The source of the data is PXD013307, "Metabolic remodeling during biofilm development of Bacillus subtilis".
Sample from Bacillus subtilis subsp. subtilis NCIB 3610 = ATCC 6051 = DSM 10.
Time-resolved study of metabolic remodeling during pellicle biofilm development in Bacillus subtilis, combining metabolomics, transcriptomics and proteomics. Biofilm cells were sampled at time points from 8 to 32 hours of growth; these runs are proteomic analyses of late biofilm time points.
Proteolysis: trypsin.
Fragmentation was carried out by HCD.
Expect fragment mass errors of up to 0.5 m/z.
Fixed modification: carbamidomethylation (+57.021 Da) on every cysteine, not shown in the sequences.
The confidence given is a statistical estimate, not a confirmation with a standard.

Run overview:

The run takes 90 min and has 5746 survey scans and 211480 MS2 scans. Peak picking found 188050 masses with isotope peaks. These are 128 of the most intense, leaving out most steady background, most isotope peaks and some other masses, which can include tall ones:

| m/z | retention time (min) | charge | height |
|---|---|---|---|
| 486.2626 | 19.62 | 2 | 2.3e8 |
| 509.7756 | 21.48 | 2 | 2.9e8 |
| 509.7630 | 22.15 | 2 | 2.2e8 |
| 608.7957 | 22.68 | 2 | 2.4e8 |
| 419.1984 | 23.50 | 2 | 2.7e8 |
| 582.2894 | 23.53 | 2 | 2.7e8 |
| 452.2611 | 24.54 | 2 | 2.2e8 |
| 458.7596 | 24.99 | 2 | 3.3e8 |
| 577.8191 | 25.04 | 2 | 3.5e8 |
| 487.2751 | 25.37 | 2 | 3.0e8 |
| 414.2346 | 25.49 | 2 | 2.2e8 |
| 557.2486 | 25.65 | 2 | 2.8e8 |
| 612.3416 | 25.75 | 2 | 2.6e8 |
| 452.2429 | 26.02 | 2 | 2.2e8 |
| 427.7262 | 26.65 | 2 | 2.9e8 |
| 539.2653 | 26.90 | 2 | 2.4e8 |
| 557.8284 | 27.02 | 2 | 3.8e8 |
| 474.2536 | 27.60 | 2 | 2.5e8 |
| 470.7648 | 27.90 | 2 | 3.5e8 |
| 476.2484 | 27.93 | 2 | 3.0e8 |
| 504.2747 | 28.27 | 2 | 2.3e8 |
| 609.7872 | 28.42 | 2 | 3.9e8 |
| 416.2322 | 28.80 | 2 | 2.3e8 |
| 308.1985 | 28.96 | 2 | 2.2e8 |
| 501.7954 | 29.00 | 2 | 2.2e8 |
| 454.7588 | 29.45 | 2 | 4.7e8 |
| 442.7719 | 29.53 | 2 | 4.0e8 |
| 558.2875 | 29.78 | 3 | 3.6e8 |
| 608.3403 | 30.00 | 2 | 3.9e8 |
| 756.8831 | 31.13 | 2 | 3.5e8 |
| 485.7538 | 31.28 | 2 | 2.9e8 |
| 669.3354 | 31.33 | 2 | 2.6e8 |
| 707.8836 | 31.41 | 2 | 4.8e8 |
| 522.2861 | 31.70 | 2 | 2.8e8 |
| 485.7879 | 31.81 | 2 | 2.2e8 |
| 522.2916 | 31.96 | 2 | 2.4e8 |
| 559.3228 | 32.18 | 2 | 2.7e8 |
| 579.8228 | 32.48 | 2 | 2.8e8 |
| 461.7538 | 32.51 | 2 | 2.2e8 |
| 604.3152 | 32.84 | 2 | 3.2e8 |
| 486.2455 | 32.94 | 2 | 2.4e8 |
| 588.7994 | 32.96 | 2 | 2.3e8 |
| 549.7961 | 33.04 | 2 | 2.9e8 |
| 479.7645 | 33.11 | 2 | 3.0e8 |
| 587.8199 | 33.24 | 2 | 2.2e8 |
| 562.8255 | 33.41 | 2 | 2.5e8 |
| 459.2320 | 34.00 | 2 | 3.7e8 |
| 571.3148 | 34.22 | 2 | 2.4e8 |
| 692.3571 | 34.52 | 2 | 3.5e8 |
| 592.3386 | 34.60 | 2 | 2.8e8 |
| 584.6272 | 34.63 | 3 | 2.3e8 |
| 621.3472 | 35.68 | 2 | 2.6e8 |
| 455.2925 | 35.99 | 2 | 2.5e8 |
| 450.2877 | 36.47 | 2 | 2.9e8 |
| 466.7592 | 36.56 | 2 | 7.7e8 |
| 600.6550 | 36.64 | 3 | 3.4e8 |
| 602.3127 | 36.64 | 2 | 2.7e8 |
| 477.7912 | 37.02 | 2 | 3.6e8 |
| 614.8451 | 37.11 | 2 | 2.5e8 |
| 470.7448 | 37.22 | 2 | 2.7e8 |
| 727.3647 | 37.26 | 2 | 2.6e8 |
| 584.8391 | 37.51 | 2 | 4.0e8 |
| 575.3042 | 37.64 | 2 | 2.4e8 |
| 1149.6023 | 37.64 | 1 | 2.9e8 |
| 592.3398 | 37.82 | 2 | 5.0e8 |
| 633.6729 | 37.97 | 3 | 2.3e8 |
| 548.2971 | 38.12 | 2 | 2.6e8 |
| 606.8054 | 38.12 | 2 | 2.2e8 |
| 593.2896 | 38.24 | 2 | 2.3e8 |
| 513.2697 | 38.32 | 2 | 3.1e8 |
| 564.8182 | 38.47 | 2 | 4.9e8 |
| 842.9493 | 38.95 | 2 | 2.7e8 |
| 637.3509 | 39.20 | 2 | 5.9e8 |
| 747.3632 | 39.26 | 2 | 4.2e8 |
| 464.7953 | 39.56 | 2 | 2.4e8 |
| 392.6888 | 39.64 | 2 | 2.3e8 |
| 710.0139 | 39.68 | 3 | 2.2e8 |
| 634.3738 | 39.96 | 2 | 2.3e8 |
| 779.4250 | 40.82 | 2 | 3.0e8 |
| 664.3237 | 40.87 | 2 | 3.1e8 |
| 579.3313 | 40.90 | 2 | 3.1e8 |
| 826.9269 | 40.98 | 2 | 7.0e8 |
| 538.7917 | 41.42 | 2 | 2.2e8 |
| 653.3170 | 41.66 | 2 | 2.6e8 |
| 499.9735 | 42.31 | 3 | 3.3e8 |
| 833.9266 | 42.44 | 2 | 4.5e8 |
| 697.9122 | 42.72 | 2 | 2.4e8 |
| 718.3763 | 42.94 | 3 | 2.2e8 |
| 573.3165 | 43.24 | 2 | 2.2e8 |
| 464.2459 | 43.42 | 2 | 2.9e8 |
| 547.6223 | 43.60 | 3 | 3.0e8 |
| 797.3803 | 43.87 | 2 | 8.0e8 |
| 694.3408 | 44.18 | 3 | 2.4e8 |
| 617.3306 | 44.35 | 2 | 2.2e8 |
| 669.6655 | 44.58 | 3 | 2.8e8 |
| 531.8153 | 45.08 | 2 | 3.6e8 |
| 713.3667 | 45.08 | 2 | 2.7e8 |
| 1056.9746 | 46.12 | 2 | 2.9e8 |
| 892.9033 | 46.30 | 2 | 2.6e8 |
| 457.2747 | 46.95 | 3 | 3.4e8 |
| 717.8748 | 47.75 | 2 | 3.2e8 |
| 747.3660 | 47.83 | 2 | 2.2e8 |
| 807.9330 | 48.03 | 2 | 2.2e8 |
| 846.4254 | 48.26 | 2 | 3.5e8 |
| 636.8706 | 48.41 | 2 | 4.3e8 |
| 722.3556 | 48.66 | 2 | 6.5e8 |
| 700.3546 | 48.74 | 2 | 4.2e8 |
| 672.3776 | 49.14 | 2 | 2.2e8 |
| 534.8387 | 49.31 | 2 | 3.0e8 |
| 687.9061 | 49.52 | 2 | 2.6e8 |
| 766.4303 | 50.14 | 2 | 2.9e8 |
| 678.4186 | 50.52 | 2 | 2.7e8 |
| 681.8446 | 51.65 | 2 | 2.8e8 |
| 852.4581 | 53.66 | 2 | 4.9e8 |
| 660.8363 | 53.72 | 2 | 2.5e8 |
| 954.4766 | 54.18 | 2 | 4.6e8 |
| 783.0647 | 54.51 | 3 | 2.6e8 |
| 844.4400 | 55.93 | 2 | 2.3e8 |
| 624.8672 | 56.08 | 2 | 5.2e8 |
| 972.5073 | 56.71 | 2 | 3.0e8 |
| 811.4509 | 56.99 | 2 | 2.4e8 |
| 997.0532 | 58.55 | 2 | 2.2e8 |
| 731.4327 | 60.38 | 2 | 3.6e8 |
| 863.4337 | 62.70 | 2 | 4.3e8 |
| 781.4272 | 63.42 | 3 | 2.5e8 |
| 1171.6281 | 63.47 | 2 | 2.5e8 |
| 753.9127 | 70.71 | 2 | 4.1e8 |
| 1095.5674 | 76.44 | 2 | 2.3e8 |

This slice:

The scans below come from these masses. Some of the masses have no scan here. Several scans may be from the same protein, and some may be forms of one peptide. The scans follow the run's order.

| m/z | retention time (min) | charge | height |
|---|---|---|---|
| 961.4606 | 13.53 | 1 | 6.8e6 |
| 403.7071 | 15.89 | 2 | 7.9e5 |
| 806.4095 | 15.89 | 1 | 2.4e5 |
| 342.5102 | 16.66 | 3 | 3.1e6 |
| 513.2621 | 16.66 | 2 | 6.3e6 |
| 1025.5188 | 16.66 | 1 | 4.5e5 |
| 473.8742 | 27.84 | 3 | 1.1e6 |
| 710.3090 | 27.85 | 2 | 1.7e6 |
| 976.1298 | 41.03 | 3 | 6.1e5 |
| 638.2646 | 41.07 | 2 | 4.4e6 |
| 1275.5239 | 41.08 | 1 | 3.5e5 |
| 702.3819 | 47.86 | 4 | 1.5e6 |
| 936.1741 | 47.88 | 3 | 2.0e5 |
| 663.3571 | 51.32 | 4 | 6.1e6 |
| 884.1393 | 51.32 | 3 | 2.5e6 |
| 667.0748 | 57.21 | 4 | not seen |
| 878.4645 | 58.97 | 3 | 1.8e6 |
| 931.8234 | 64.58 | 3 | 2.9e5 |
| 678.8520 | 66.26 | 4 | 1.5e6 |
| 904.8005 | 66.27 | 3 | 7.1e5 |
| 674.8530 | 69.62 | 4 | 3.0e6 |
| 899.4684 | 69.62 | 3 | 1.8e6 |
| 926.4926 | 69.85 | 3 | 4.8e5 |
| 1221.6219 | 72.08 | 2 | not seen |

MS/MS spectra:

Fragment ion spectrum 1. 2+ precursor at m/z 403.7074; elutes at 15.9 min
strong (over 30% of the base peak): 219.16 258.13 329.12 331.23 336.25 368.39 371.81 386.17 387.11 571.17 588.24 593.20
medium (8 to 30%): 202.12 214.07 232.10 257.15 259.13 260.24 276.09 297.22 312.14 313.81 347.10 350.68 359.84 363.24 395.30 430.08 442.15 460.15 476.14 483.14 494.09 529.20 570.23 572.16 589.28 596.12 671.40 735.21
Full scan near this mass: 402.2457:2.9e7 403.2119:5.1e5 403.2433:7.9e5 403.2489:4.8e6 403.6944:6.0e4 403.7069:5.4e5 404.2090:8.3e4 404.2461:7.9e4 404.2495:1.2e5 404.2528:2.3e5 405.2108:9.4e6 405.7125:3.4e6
Fragment ions: 260.24 [y2] | 331.23 [y3] | 460.15 [y4] | 588.24 [y5] | 735.21 [y6] | 368.39 [y6++] | 219.16 [b2] | 347.10 [b3] | 476.14 [b4] | 329.12 [b3-H2O] | 529.20 [b5-H2O] | 589.28 [y5 isotope]
Hits:
1. AM[Oxidation]QEAIK (confident)
Source protein: 3-oxoacyl-[acyl-carrier-protein] synthase 2 (fabF, O34340)

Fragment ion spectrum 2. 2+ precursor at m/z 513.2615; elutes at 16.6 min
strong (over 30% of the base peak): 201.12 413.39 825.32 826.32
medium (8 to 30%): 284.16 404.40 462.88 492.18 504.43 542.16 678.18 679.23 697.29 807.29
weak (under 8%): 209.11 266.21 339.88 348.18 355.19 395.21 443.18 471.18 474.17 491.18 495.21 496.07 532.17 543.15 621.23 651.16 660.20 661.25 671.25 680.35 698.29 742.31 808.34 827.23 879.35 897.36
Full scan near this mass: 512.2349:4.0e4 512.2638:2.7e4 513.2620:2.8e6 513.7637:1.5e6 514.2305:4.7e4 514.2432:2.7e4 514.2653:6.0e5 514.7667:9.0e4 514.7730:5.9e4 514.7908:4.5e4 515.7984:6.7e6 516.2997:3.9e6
Fragment ions: 284.16 [y2] | 355.19 [y3] | 492.18 [y4] | 621.23 [y5] | 678.18 [y6] | 825.32 [y7] | 413.39 [y7++] | 462.88 [y8++] | 201.12 [b2] | 348.18 [b3] | 671.25 [b6] | 742.31 [b7] | 879.35 [b8] | 266.21 [y2-H2O] | 474.17 [y4-H2O] | 660.20 [y6-H2O] | 807.29 [y7-H2O] | 404.40 [y7-H2O++] | 504.43 [precursor-H2O++] | 826.32 [y7 isotope]
Hits:
1. TVFGEHAHK (confident)
Source protein: 3-oxoacyl-[acyl-carrier-protein] synthase 2 (fabF, O34340)

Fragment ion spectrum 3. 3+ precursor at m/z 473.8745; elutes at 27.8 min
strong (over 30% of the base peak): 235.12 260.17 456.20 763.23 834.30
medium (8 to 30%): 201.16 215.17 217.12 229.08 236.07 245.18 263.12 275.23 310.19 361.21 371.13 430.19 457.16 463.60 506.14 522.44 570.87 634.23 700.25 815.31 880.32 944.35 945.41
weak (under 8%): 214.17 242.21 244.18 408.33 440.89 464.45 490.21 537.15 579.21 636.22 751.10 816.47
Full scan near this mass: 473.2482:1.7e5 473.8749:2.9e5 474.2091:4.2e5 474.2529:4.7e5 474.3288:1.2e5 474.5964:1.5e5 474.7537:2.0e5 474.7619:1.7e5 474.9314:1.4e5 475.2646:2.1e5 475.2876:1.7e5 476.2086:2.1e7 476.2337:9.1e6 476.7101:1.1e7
Fragment ions: 275.23 [y2] | 537.15 [y4] | 700.25 [y5] | 815.31 [y6] | 408.33 [y6++] | 944.35 [y7] | 522.44 [y8++] | 579.21 [y9++] | 263.12 [b2] | 235.12 [a2] | 816.47 [y6 isotope] | 945.41 [y7 isotope]
Hits:
1. DFNVEDYM[Oxidation]DKK (confident)
Source protein: 3-oxoacyl-[acyl-carrier-protein] synthase 2 (fabF, O34340)

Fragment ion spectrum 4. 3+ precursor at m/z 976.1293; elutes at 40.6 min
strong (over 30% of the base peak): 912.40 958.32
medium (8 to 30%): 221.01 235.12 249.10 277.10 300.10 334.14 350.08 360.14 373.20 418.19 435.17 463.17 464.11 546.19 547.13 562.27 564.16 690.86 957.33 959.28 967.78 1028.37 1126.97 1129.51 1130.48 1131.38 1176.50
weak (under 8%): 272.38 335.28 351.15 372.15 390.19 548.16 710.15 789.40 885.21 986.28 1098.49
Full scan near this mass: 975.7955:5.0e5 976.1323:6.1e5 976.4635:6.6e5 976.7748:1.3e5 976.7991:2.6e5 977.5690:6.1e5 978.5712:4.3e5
Fragment ions: 360.14 [y4] | 546.19 [y6] | 789.40 [y8] | 957.33 [y10] | 1028.37 [y11] | 1129.51 [y12] | 277.10 [b2] | 334.14 [b3] | 463.17 [b4] | 249.10 [a2] | 435.17 [a4] | 547.13 [y6 isotope] | 1130.48 [y12 isotope]
Hits:
1. IYGEIVGYGSTGDAYHITAPAQDGEGGAR via the M+1 peak (possible)
Source protein: 3-oxoacyl-[acyl-carrier-protein] synthase 2 (fabF, O34340), if the peptide is right

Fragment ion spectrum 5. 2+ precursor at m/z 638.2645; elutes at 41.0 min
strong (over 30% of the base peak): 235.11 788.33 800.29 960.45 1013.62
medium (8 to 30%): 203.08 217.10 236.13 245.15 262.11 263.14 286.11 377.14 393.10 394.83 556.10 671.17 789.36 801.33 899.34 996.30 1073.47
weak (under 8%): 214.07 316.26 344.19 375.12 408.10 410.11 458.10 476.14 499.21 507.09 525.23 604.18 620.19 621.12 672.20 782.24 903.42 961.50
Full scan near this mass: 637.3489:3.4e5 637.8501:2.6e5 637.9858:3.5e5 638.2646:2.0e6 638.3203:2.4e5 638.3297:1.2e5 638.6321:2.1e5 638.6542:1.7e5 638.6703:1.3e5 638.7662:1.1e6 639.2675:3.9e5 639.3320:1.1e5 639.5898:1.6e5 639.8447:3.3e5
Relative to scan 3, this peptide measures about 144.09 Da lighter. Shifted by that mass, divided by the ion's charge: that scan's y4 to 393.10 (y3 here), y5 to 556.10 (y4 here), y6 to 671.17 (y5 here), y7 to 800.29 (y6 here), y9++ to 507.09 (y8++ here).
Fragment ions: 262.11 [y2] | 393.10 [y3] | 556.10 [y4] | 671.17 [y5] | 800.29 [y6] | 899.34 [y7] | 1013.62 [y8] | 507.09 [y8++] | 377.14 [b3] | 476.14 [b4] | 375.12 [y3-H2O] | 782.24 [y6-H2O] | 458.10 [b4-H2O] | 235.11 [a2] | 245.15 [b2-H2O or y2-NH3] | 996.30 [b8-H2O or y8-NH3] | 672.20 [y5 isotope] | 801.33 [y6 isotope]
Hits:
1. DFNVEDYMDK (confident)
Source protein: 3-oxoacyl-[acyl-carrier-protein] synthase 2 (fabF, O34340)

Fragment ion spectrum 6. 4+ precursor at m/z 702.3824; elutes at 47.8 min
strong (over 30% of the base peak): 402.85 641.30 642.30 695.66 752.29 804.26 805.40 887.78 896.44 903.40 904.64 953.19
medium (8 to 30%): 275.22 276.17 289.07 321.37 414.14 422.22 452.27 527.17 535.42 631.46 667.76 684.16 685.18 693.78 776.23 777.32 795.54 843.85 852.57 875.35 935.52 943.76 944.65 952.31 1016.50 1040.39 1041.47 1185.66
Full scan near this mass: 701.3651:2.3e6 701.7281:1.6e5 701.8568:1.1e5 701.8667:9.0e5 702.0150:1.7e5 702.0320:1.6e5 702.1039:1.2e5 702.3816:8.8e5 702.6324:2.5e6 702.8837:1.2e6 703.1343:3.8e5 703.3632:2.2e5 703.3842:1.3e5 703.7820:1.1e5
Fragment ions: 275.22 [y2] | 422.22 [y3] | 535.42 [y4] | 1185.66 [y11] | 695.66 [y13++] | 752.29 [y14++] | 795.54 [y15++] | 852.57 [y16++] | 896.44 [y17++] | 952.31 [y18++] | 414.14 [b3] | 527.17 [b4] | 641.30 [b5] | 321.37 [b5++] | 804.26 [b6] | 402.85 [b6++] | 903.40 [b7] | 452.27 [b7++] | 1016.50 [b8] | 887.78 [b24+++] | 631.46 [y5-NH3] | 642.30 [b5 isotope] | 805.40 [b6 isotope]
Hits:
1. RQELNYVLSNSLGFGGHNATLIFKK (confident)
Source protein: 3-oxoacyl-[acyl-carrier-protein] synthase 2 (fabF, O34340)

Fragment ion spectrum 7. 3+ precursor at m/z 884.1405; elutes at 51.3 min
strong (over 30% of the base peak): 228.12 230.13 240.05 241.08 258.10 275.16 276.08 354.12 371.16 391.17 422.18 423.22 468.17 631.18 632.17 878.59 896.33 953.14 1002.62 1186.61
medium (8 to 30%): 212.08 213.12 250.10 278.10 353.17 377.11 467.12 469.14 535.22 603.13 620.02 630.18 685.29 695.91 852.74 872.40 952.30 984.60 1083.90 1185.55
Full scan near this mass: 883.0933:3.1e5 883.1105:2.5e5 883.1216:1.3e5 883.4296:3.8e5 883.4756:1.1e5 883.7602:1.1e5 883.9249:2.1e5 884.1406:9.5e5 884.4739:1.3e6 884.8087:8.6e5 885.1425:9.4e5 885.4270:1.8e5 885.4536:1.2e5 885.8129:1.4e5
Compared with scan 6, this peptide measures about 156.10 Da lighter. Recurring here: scan 6's y2, y3, y4, y11, y16++, y17++ and y18++. Moved by the same mass: scan 6's b3 to 258.10 (b2 here), b4 to 371.16 (b3 here).
Fragment ions: 275.16 [y2] | 422.18 [y3] | 212.08 [y3++] | 535.22 [y4] | 1185.55 [y11] | 852.74 [y16++] | 896.33 [y17++] | 952.30 [y18++] | 1083.90 [y20++] | 258.10 [b2] | 371.16 [b3] | 240.05 [b2-H2O] | 241.08 [b2-NH3] | 353.17 [b3-H2O] | 354.12 [b3-NH3] | 467.12 [b4-H2O] | 630.18 [b5-H2O] | 230.13 [a2] | 468.17 [b4-NH3 or y8++]
Hits:
1. QELNYVLSNSLGFGGHNATLIFKK (probable)
Source protein: 3-oxoacyl-[acyl-carrier-protein] synthase 2 (fabF, O34340)

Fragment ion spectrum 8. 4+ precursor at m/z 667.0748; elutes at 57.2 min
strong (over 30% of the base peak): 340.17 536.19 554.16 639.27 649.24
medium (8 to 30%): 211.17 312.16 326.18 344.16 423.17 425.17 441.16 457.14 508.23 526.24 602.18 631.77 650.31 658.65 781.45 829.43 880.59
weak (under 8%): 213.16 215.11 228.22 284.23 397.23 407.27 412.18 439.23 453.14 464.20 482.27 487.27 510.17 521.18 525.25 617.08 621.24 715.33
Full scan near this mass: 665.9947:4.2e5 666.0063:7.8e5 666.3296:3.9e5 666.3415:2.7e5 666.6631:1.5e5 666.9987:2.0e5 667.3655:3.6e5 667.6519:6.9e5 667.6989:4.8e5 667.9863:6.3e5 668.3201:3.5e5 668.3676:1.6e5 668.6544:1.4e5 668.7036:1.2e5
Fragment ions: none
Hits: none found

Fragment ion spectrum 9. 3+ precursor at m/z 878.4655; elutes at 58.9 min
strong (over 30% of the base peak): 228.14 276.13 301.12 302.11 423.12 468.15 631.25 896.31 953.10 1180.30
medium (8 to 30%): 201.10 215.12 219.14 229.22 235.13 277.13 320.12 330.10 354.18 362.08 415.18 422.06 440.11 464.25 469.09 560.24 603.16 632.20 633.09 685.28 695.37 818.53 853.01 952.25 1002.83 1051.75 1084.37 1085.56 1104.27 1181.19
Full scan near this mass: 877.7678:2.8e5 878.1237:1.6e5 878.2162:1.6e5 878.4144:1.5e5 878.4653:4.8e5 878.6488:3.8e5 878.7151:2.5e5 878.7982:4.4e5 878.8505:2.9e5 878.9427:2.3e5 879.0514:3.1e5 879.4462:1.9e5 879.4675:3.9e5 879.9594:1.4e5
Against scan 7, this peptide measures about 17.02 Da lighter. Shared peaks include that scan's y3 and y17++. Moved by the same mass: that scan's b3 to 354.18.
Fragment ions: 422.06 [y3] | 695.37 [y13++] | 464.25 [y13+++] | 896.31 [y17++] | 354.18 [b3] | 468.15 [b4] | 631.25 [b5] | 1180.30 [b22++] | 440.11 [a4] | 603.16 [a5] | 469.09 [b4 isotope] | 632.20 [b5 isotope]
Hits:
1. [Gln->pyro-Glu]-QELNYVLSNSLGFGGHNATLIFKK (probable)
Source protein: 3-oxoacyl-[acyl-carrier-protein] synthase 2 (fabF, O34340)

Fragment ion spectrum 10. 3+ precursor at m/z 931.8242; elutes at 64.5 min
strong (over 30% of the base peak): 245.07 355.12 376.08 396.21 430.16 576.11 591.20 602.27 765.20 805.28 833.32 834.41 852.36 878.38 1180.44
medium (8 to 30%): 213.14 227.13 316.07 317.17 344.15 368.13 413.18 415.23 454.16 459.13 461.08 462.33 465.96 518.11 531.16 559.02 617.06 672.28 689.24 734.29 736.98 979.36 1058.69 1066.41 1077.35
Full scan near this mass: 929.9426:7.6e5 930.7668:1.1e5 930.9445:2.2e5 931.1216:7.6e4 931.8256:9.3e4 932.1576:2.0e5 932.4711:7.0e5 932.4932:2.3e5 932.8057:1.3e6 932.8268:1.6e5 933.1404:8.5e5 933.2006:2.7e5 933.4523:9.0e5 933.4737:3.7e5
Fragment ions: 459.13 [y5] | 1058.69 [y11] | 736.98 [y15++] | 734.29 [b6] | 368.13 [b6++] | 465.96 [b8++] | 1077.35 [b9] | 833.32 [b7 or b14++]
Hits:
1. RVSPFFVPM[Oxidation]MIPDMATGQISIALGAK (possible)
2. RVSPFFVPMM[Oxidation]IPDMATGQISIALGAK (possible)
3. RVSPFFVPMMIPDM[Oxidation]ATGQISIALGAK (unlikely)
Source protein: 3-oxoacyl-[acyl-carrier-protein] synthase 2 (fabF, O34340)

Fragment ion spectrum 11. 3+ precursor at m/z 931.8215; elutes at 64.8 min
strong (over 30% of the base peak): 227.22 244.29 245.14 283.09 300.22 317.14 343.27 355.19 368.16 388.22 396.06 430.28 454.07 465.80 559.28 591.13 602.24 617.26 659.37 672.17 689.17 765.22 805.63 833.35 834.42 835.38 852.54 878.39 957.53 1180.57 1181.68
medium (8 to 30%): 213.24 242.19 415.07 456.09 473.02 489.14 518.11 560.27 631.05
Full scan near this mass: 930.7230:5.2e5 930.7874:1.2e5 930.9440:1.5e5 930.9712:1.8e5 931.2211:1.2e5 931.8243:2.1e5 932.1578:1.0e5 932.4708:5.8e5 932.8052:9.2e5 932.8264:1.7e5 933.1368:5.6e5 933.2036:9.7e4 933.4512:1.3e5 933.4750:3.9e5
Fragment ions: 388.22 [y4] | 659.37 [y7] | 957.53 [y10] | 631.05 [y13++] | 343.27 [b3] | 465.80 [b8++] | 833.35 [b7 or b14++]
Hits:
1. RVSPFFVPMM[Oxidation]IPDMATGQISIALGAK (possible)
2. RVSPFFVPM[Oxidation]MIPDMATGQISIALGAK (unlikely)
3. RVSPFFVPMMIPDM[Oxidation]ATGQISIALGAK (unlikely)
Source protein: 3-oxoacyl-[acyl-carrier-protein] synthase 2 (fabF, O34340)

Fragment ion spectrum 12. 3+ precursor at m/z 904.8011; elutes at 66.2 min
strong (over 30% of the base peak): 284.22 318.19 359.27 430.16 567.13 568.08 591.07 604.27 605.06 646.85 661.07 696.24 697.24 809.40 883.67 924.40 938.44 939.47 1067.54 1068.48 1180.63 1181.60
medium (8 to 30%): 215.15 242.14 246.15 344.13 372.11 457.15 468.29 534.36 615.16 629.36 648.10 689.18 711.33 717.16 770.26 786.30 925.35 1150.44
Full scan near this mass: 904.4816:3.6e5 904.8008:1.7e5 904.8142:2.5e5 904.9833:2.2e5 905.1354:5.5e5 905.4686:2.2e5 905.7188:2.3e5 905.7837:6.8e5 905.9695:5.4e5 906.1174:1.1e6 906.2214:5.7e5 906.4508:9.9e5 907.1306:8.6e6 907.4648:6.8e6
Fragment ions: 246.15 [y2] | 359.27 [y3] | 430.16 [y4] | 567.13 [y5] | 284.22 [y5++] | 696.24 [y6] | 809.40 [y7] | 938.44 [y8] | 1067.54 [y9] | 534.36 [y9++] | 1180.63 [y10] | 689.18 [b6] | 1150.44 [b11] | 604.27 [b12++] | 661.07 [b13++] | 717.16 [b14++] | 1068.48 [y9 isotope] | 1181.60 [y10 isotope]
Hits:
1. NRDGFVM[Oxidation]GEGAGIIVLEELEHALAR (confident)
Source protein: 3-oxoacyl-[acyl-carrier-protein] synthase 2 (fabF, O34340)

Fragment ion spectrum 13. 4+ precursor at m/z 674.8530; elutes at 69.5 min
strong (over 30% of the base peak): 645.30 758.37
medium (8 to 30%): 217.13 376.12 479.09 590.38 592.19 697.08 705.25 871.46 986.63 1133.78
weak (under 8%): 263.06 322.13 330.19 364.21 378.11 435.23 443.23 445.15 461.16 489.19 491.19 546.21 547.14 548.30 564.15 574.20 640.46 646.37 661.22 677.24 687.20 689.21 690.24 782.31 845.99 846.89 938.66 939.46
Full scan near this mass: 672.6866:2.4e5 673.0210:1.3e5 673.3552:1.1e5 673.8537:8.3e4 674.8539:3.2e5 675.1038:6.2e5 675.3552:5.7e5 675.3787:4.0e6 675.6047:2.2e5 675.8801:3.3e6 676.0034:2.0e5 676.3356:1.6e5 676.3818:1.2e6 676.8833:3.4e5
Fragment ions: 938.66 [y8] | 640.46 [y11++] | 697.08 [y12++] | 782.31 [y14++] | 845.99 [y16++] | 443.23 [b4] | 590.38 [b5]
Hits:
1. NRDGFVMGEGAGIIVLEELEHALAR (probable)
Source protein: 3-oxoacyl-[acyl-carrier-protein] synthase 2 (fabF, O34340)

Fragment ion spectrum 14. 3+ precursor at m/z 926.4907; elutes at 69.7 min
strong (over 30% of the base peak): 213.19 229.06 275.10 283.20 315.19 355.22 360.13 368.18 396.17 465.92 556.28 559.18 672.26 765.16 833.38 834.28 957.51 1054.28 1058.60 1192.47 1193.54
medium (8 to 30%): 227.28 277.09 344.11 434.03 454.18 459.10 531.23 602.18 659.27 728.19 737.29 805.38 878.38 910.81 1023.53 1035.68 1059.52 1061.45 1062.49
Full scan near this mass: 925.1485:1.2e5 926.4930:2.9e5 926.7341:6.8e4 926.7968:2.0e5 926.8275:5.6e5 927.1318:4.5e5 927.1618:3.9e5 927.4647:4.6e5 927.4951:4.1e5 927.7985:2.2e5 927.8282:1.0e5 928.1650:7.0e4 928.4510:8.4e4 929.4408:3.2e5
Fragment ions: 275.10 [y3] | 459.10 [y5] | 659.27 [y7] | 957.51 [y10] | 1058.60 [y11] | 737.29 [y15++] | 833.38 [b7] | 465.92 [b8++] | 1061.45 [b9] | 531.23 [b9++] | 1192.47 [b10] | 910.81 [b16++] | 315.19 [a3] | 805.38 [a7] | 834.28 [b7 isotope] | 1059.52 [y11 isotope] | 1193.54 [b10 isotope]
Hits:
1. RVSPFFVPMMIPDMATGQISIALGAK (probable)
Source protein: 3-oxoacyl-[acyl-carrier-protein] synthase 2 (fabF, O34340)

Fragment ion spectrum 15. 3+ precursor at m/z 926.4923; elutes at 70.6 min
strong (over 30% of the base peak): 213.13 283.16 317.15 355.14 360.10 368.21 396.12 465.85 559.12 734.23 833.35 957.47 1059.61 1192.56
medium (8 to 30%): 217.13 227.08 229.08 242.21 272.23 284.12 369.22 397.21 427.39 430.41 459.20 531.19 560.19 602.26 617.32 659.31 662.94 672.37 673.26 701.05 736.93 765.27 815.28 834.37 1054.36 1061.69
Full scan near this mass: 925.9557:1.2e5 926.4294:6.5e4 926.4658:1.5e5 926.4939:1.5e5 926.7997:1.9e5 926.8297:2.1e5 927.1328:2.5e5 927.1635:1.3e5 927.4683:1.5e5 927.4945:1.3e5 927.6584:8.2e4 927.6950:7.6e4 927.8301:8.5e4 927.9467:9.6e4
The same precursor as scan 14. Recurring here: scan 14's b7, b8++, b9++, b10, y5, y7, y10 and y15++.
Fragment ions: 459.20 [y5] | 659.31 [y7] | 957.47 [y10] | 736.93 [y15++] | 734.23 [b6] | 833.35 [b7] | 465.85 [b8++] | 531.19 [b9++] | 1192.56 [b10] | 815.28 [b7-H2O] | 834.37 [b7 isotope]
Hits:
1. RVSPFFVPMMIPDMATGQISIALGAK (probable)
Source protein: 3-oxoacyl-[acyl-carrier-protein] synthase 2 (fabF, O34340)

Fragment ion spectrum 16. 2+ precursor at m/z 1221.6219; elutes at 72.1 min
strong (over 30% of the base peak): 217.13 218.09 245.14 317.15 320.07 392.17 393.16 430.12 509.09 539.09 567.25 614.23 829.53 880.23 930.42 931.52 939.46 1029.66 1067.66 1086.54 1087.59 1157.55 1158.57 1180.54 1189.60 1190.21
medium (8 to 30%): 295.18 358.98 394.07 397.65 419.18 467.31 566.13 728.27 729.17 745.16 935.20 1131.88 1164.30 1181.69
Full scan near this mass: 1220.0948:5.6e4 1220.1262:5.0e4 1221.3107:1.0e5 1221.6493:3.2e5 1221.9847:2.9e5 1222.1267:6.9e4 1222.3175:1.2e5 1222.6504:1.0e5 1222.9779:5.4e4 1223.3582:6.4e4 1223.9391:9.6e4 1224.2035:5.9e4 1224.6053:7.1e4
Compared with scan 12, the neutral mass is about 270.15 Da lighter. Shared peaks include scan 12's y3, y4, y5, y9 and y10. Moved by the same mass: scan 12's b6 to 419.18 (b4 here), b11 to 880.23 (b9 here).
Fragment ions: 358.98 [y3] | 430.12 [y4] | 567.25 [y5] | 1067.66 [y9] | 1180.54 [y10] | 939.46 [y18++] | 1164.30 [y22++] | 320.07 [b3] | 419.18 [b4] | 566.13 [b5] | 880.23 [b9] | 1181.69 [y10 isotope]
Hits:
1. DGFVM[Oxidation]GEGAGIIVLEELEHALAR (probable)
Source protein: 3-oxoacyl-[acyl-carrier-protein] synthase 2 (fabF, O34340)

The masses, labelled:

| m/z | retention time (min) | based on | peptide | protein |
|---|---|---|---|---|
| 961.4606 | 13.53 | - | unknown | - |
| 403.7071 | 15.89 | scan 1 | AM[Oxidation]QEAIK | fabF |
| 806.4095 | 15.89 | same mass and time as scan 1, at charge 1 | AM[Oxidation]QEAIK | fabF |
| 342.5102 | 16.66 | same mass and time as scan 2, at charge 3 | TVFGEHAHK | fabF |
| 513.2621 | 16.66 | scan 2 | TVFGEHAHK | fabF |
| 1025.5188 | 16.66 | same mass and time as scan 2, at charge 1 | TVFGEHAHK | fabF |
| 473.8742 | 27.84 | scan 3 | DFNVEDYM[Oxidation]DKK | fabF |
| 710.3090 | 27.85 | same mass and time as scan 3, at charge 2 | DFNVEDYM[Oxidation]DKK | fabF |
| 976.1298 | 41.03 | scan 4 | IYGEIVGYGSTGDAYHITAPAQDGEGGAR via the M+1 peak (only a guess) | fabF, if the peptide is right |
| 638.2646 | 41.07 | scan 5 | DFNVEDYMDK | fabF |
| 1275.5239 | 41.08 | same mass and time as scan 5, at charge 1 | DFNVEDYMDK | fabF |
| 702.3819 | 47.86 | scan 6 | RQELNYVLSNSLGFGGHNATLIFKK | fabF |
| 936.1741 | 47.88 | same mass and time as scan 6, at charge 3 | RQELNYVLSNSLGFGGHNATLIFKK | fabF |
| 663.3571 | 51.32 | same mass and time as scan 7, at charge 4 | QELNYVLSNSLGFGGHNATLIFKK | fabF |
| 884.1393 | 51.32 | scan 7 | QELNYVLSNSLGFGGHNATLIFKK | fabF |
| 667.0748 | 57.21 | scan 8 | unknown | - |
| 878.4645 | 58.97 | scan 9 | [Gln->pyro-Glu]-QELNYVLSNSLGFGGHNATLIFKK | fabF |
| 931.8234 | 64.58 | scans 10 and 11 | RVSPFFVPMM[Oxidation]IPDMATGQISIALGAK (site uncertain) | fabF |
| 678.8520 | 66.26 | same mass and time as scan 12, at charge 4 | NRDGFVM[Oxidation]GEGAGIIVLEELEHALAR | fabF |
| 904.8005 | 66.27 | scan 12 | NRDGFVM[Oxidation]GEGAGIIVLEELEHALAR | fabF |
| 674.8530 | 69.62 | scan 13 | NRDGFVMGEGAGIIVLEELEHALAR | fabF |
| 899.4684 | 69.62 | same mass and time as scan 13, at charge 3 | NRDGFVMGEGAGIIVLEELEHALAR | fabF |
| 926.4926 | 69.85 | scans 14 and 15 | RVSPFFVPMMIPDMATGQISIALGAK | fabF |
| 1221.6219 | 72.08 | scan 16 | DGFVM[Oxidation]GEGAGIIVLEELEHALAR | fabF |

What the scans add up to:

- Scans 1, 2, 3, 5, 6, 7, 9, 10, 11, 12, 13, 14, 15 and 16: 9 peptides of 3-oxoacyl-[acyl-carrier-protein] synthase 2 (fabF, O34340). These scans cover residues 56-66, 129-154, 225-249, 282-288, 320-328 and 386-410 of its 413 residues. Scan 4 may belong here too.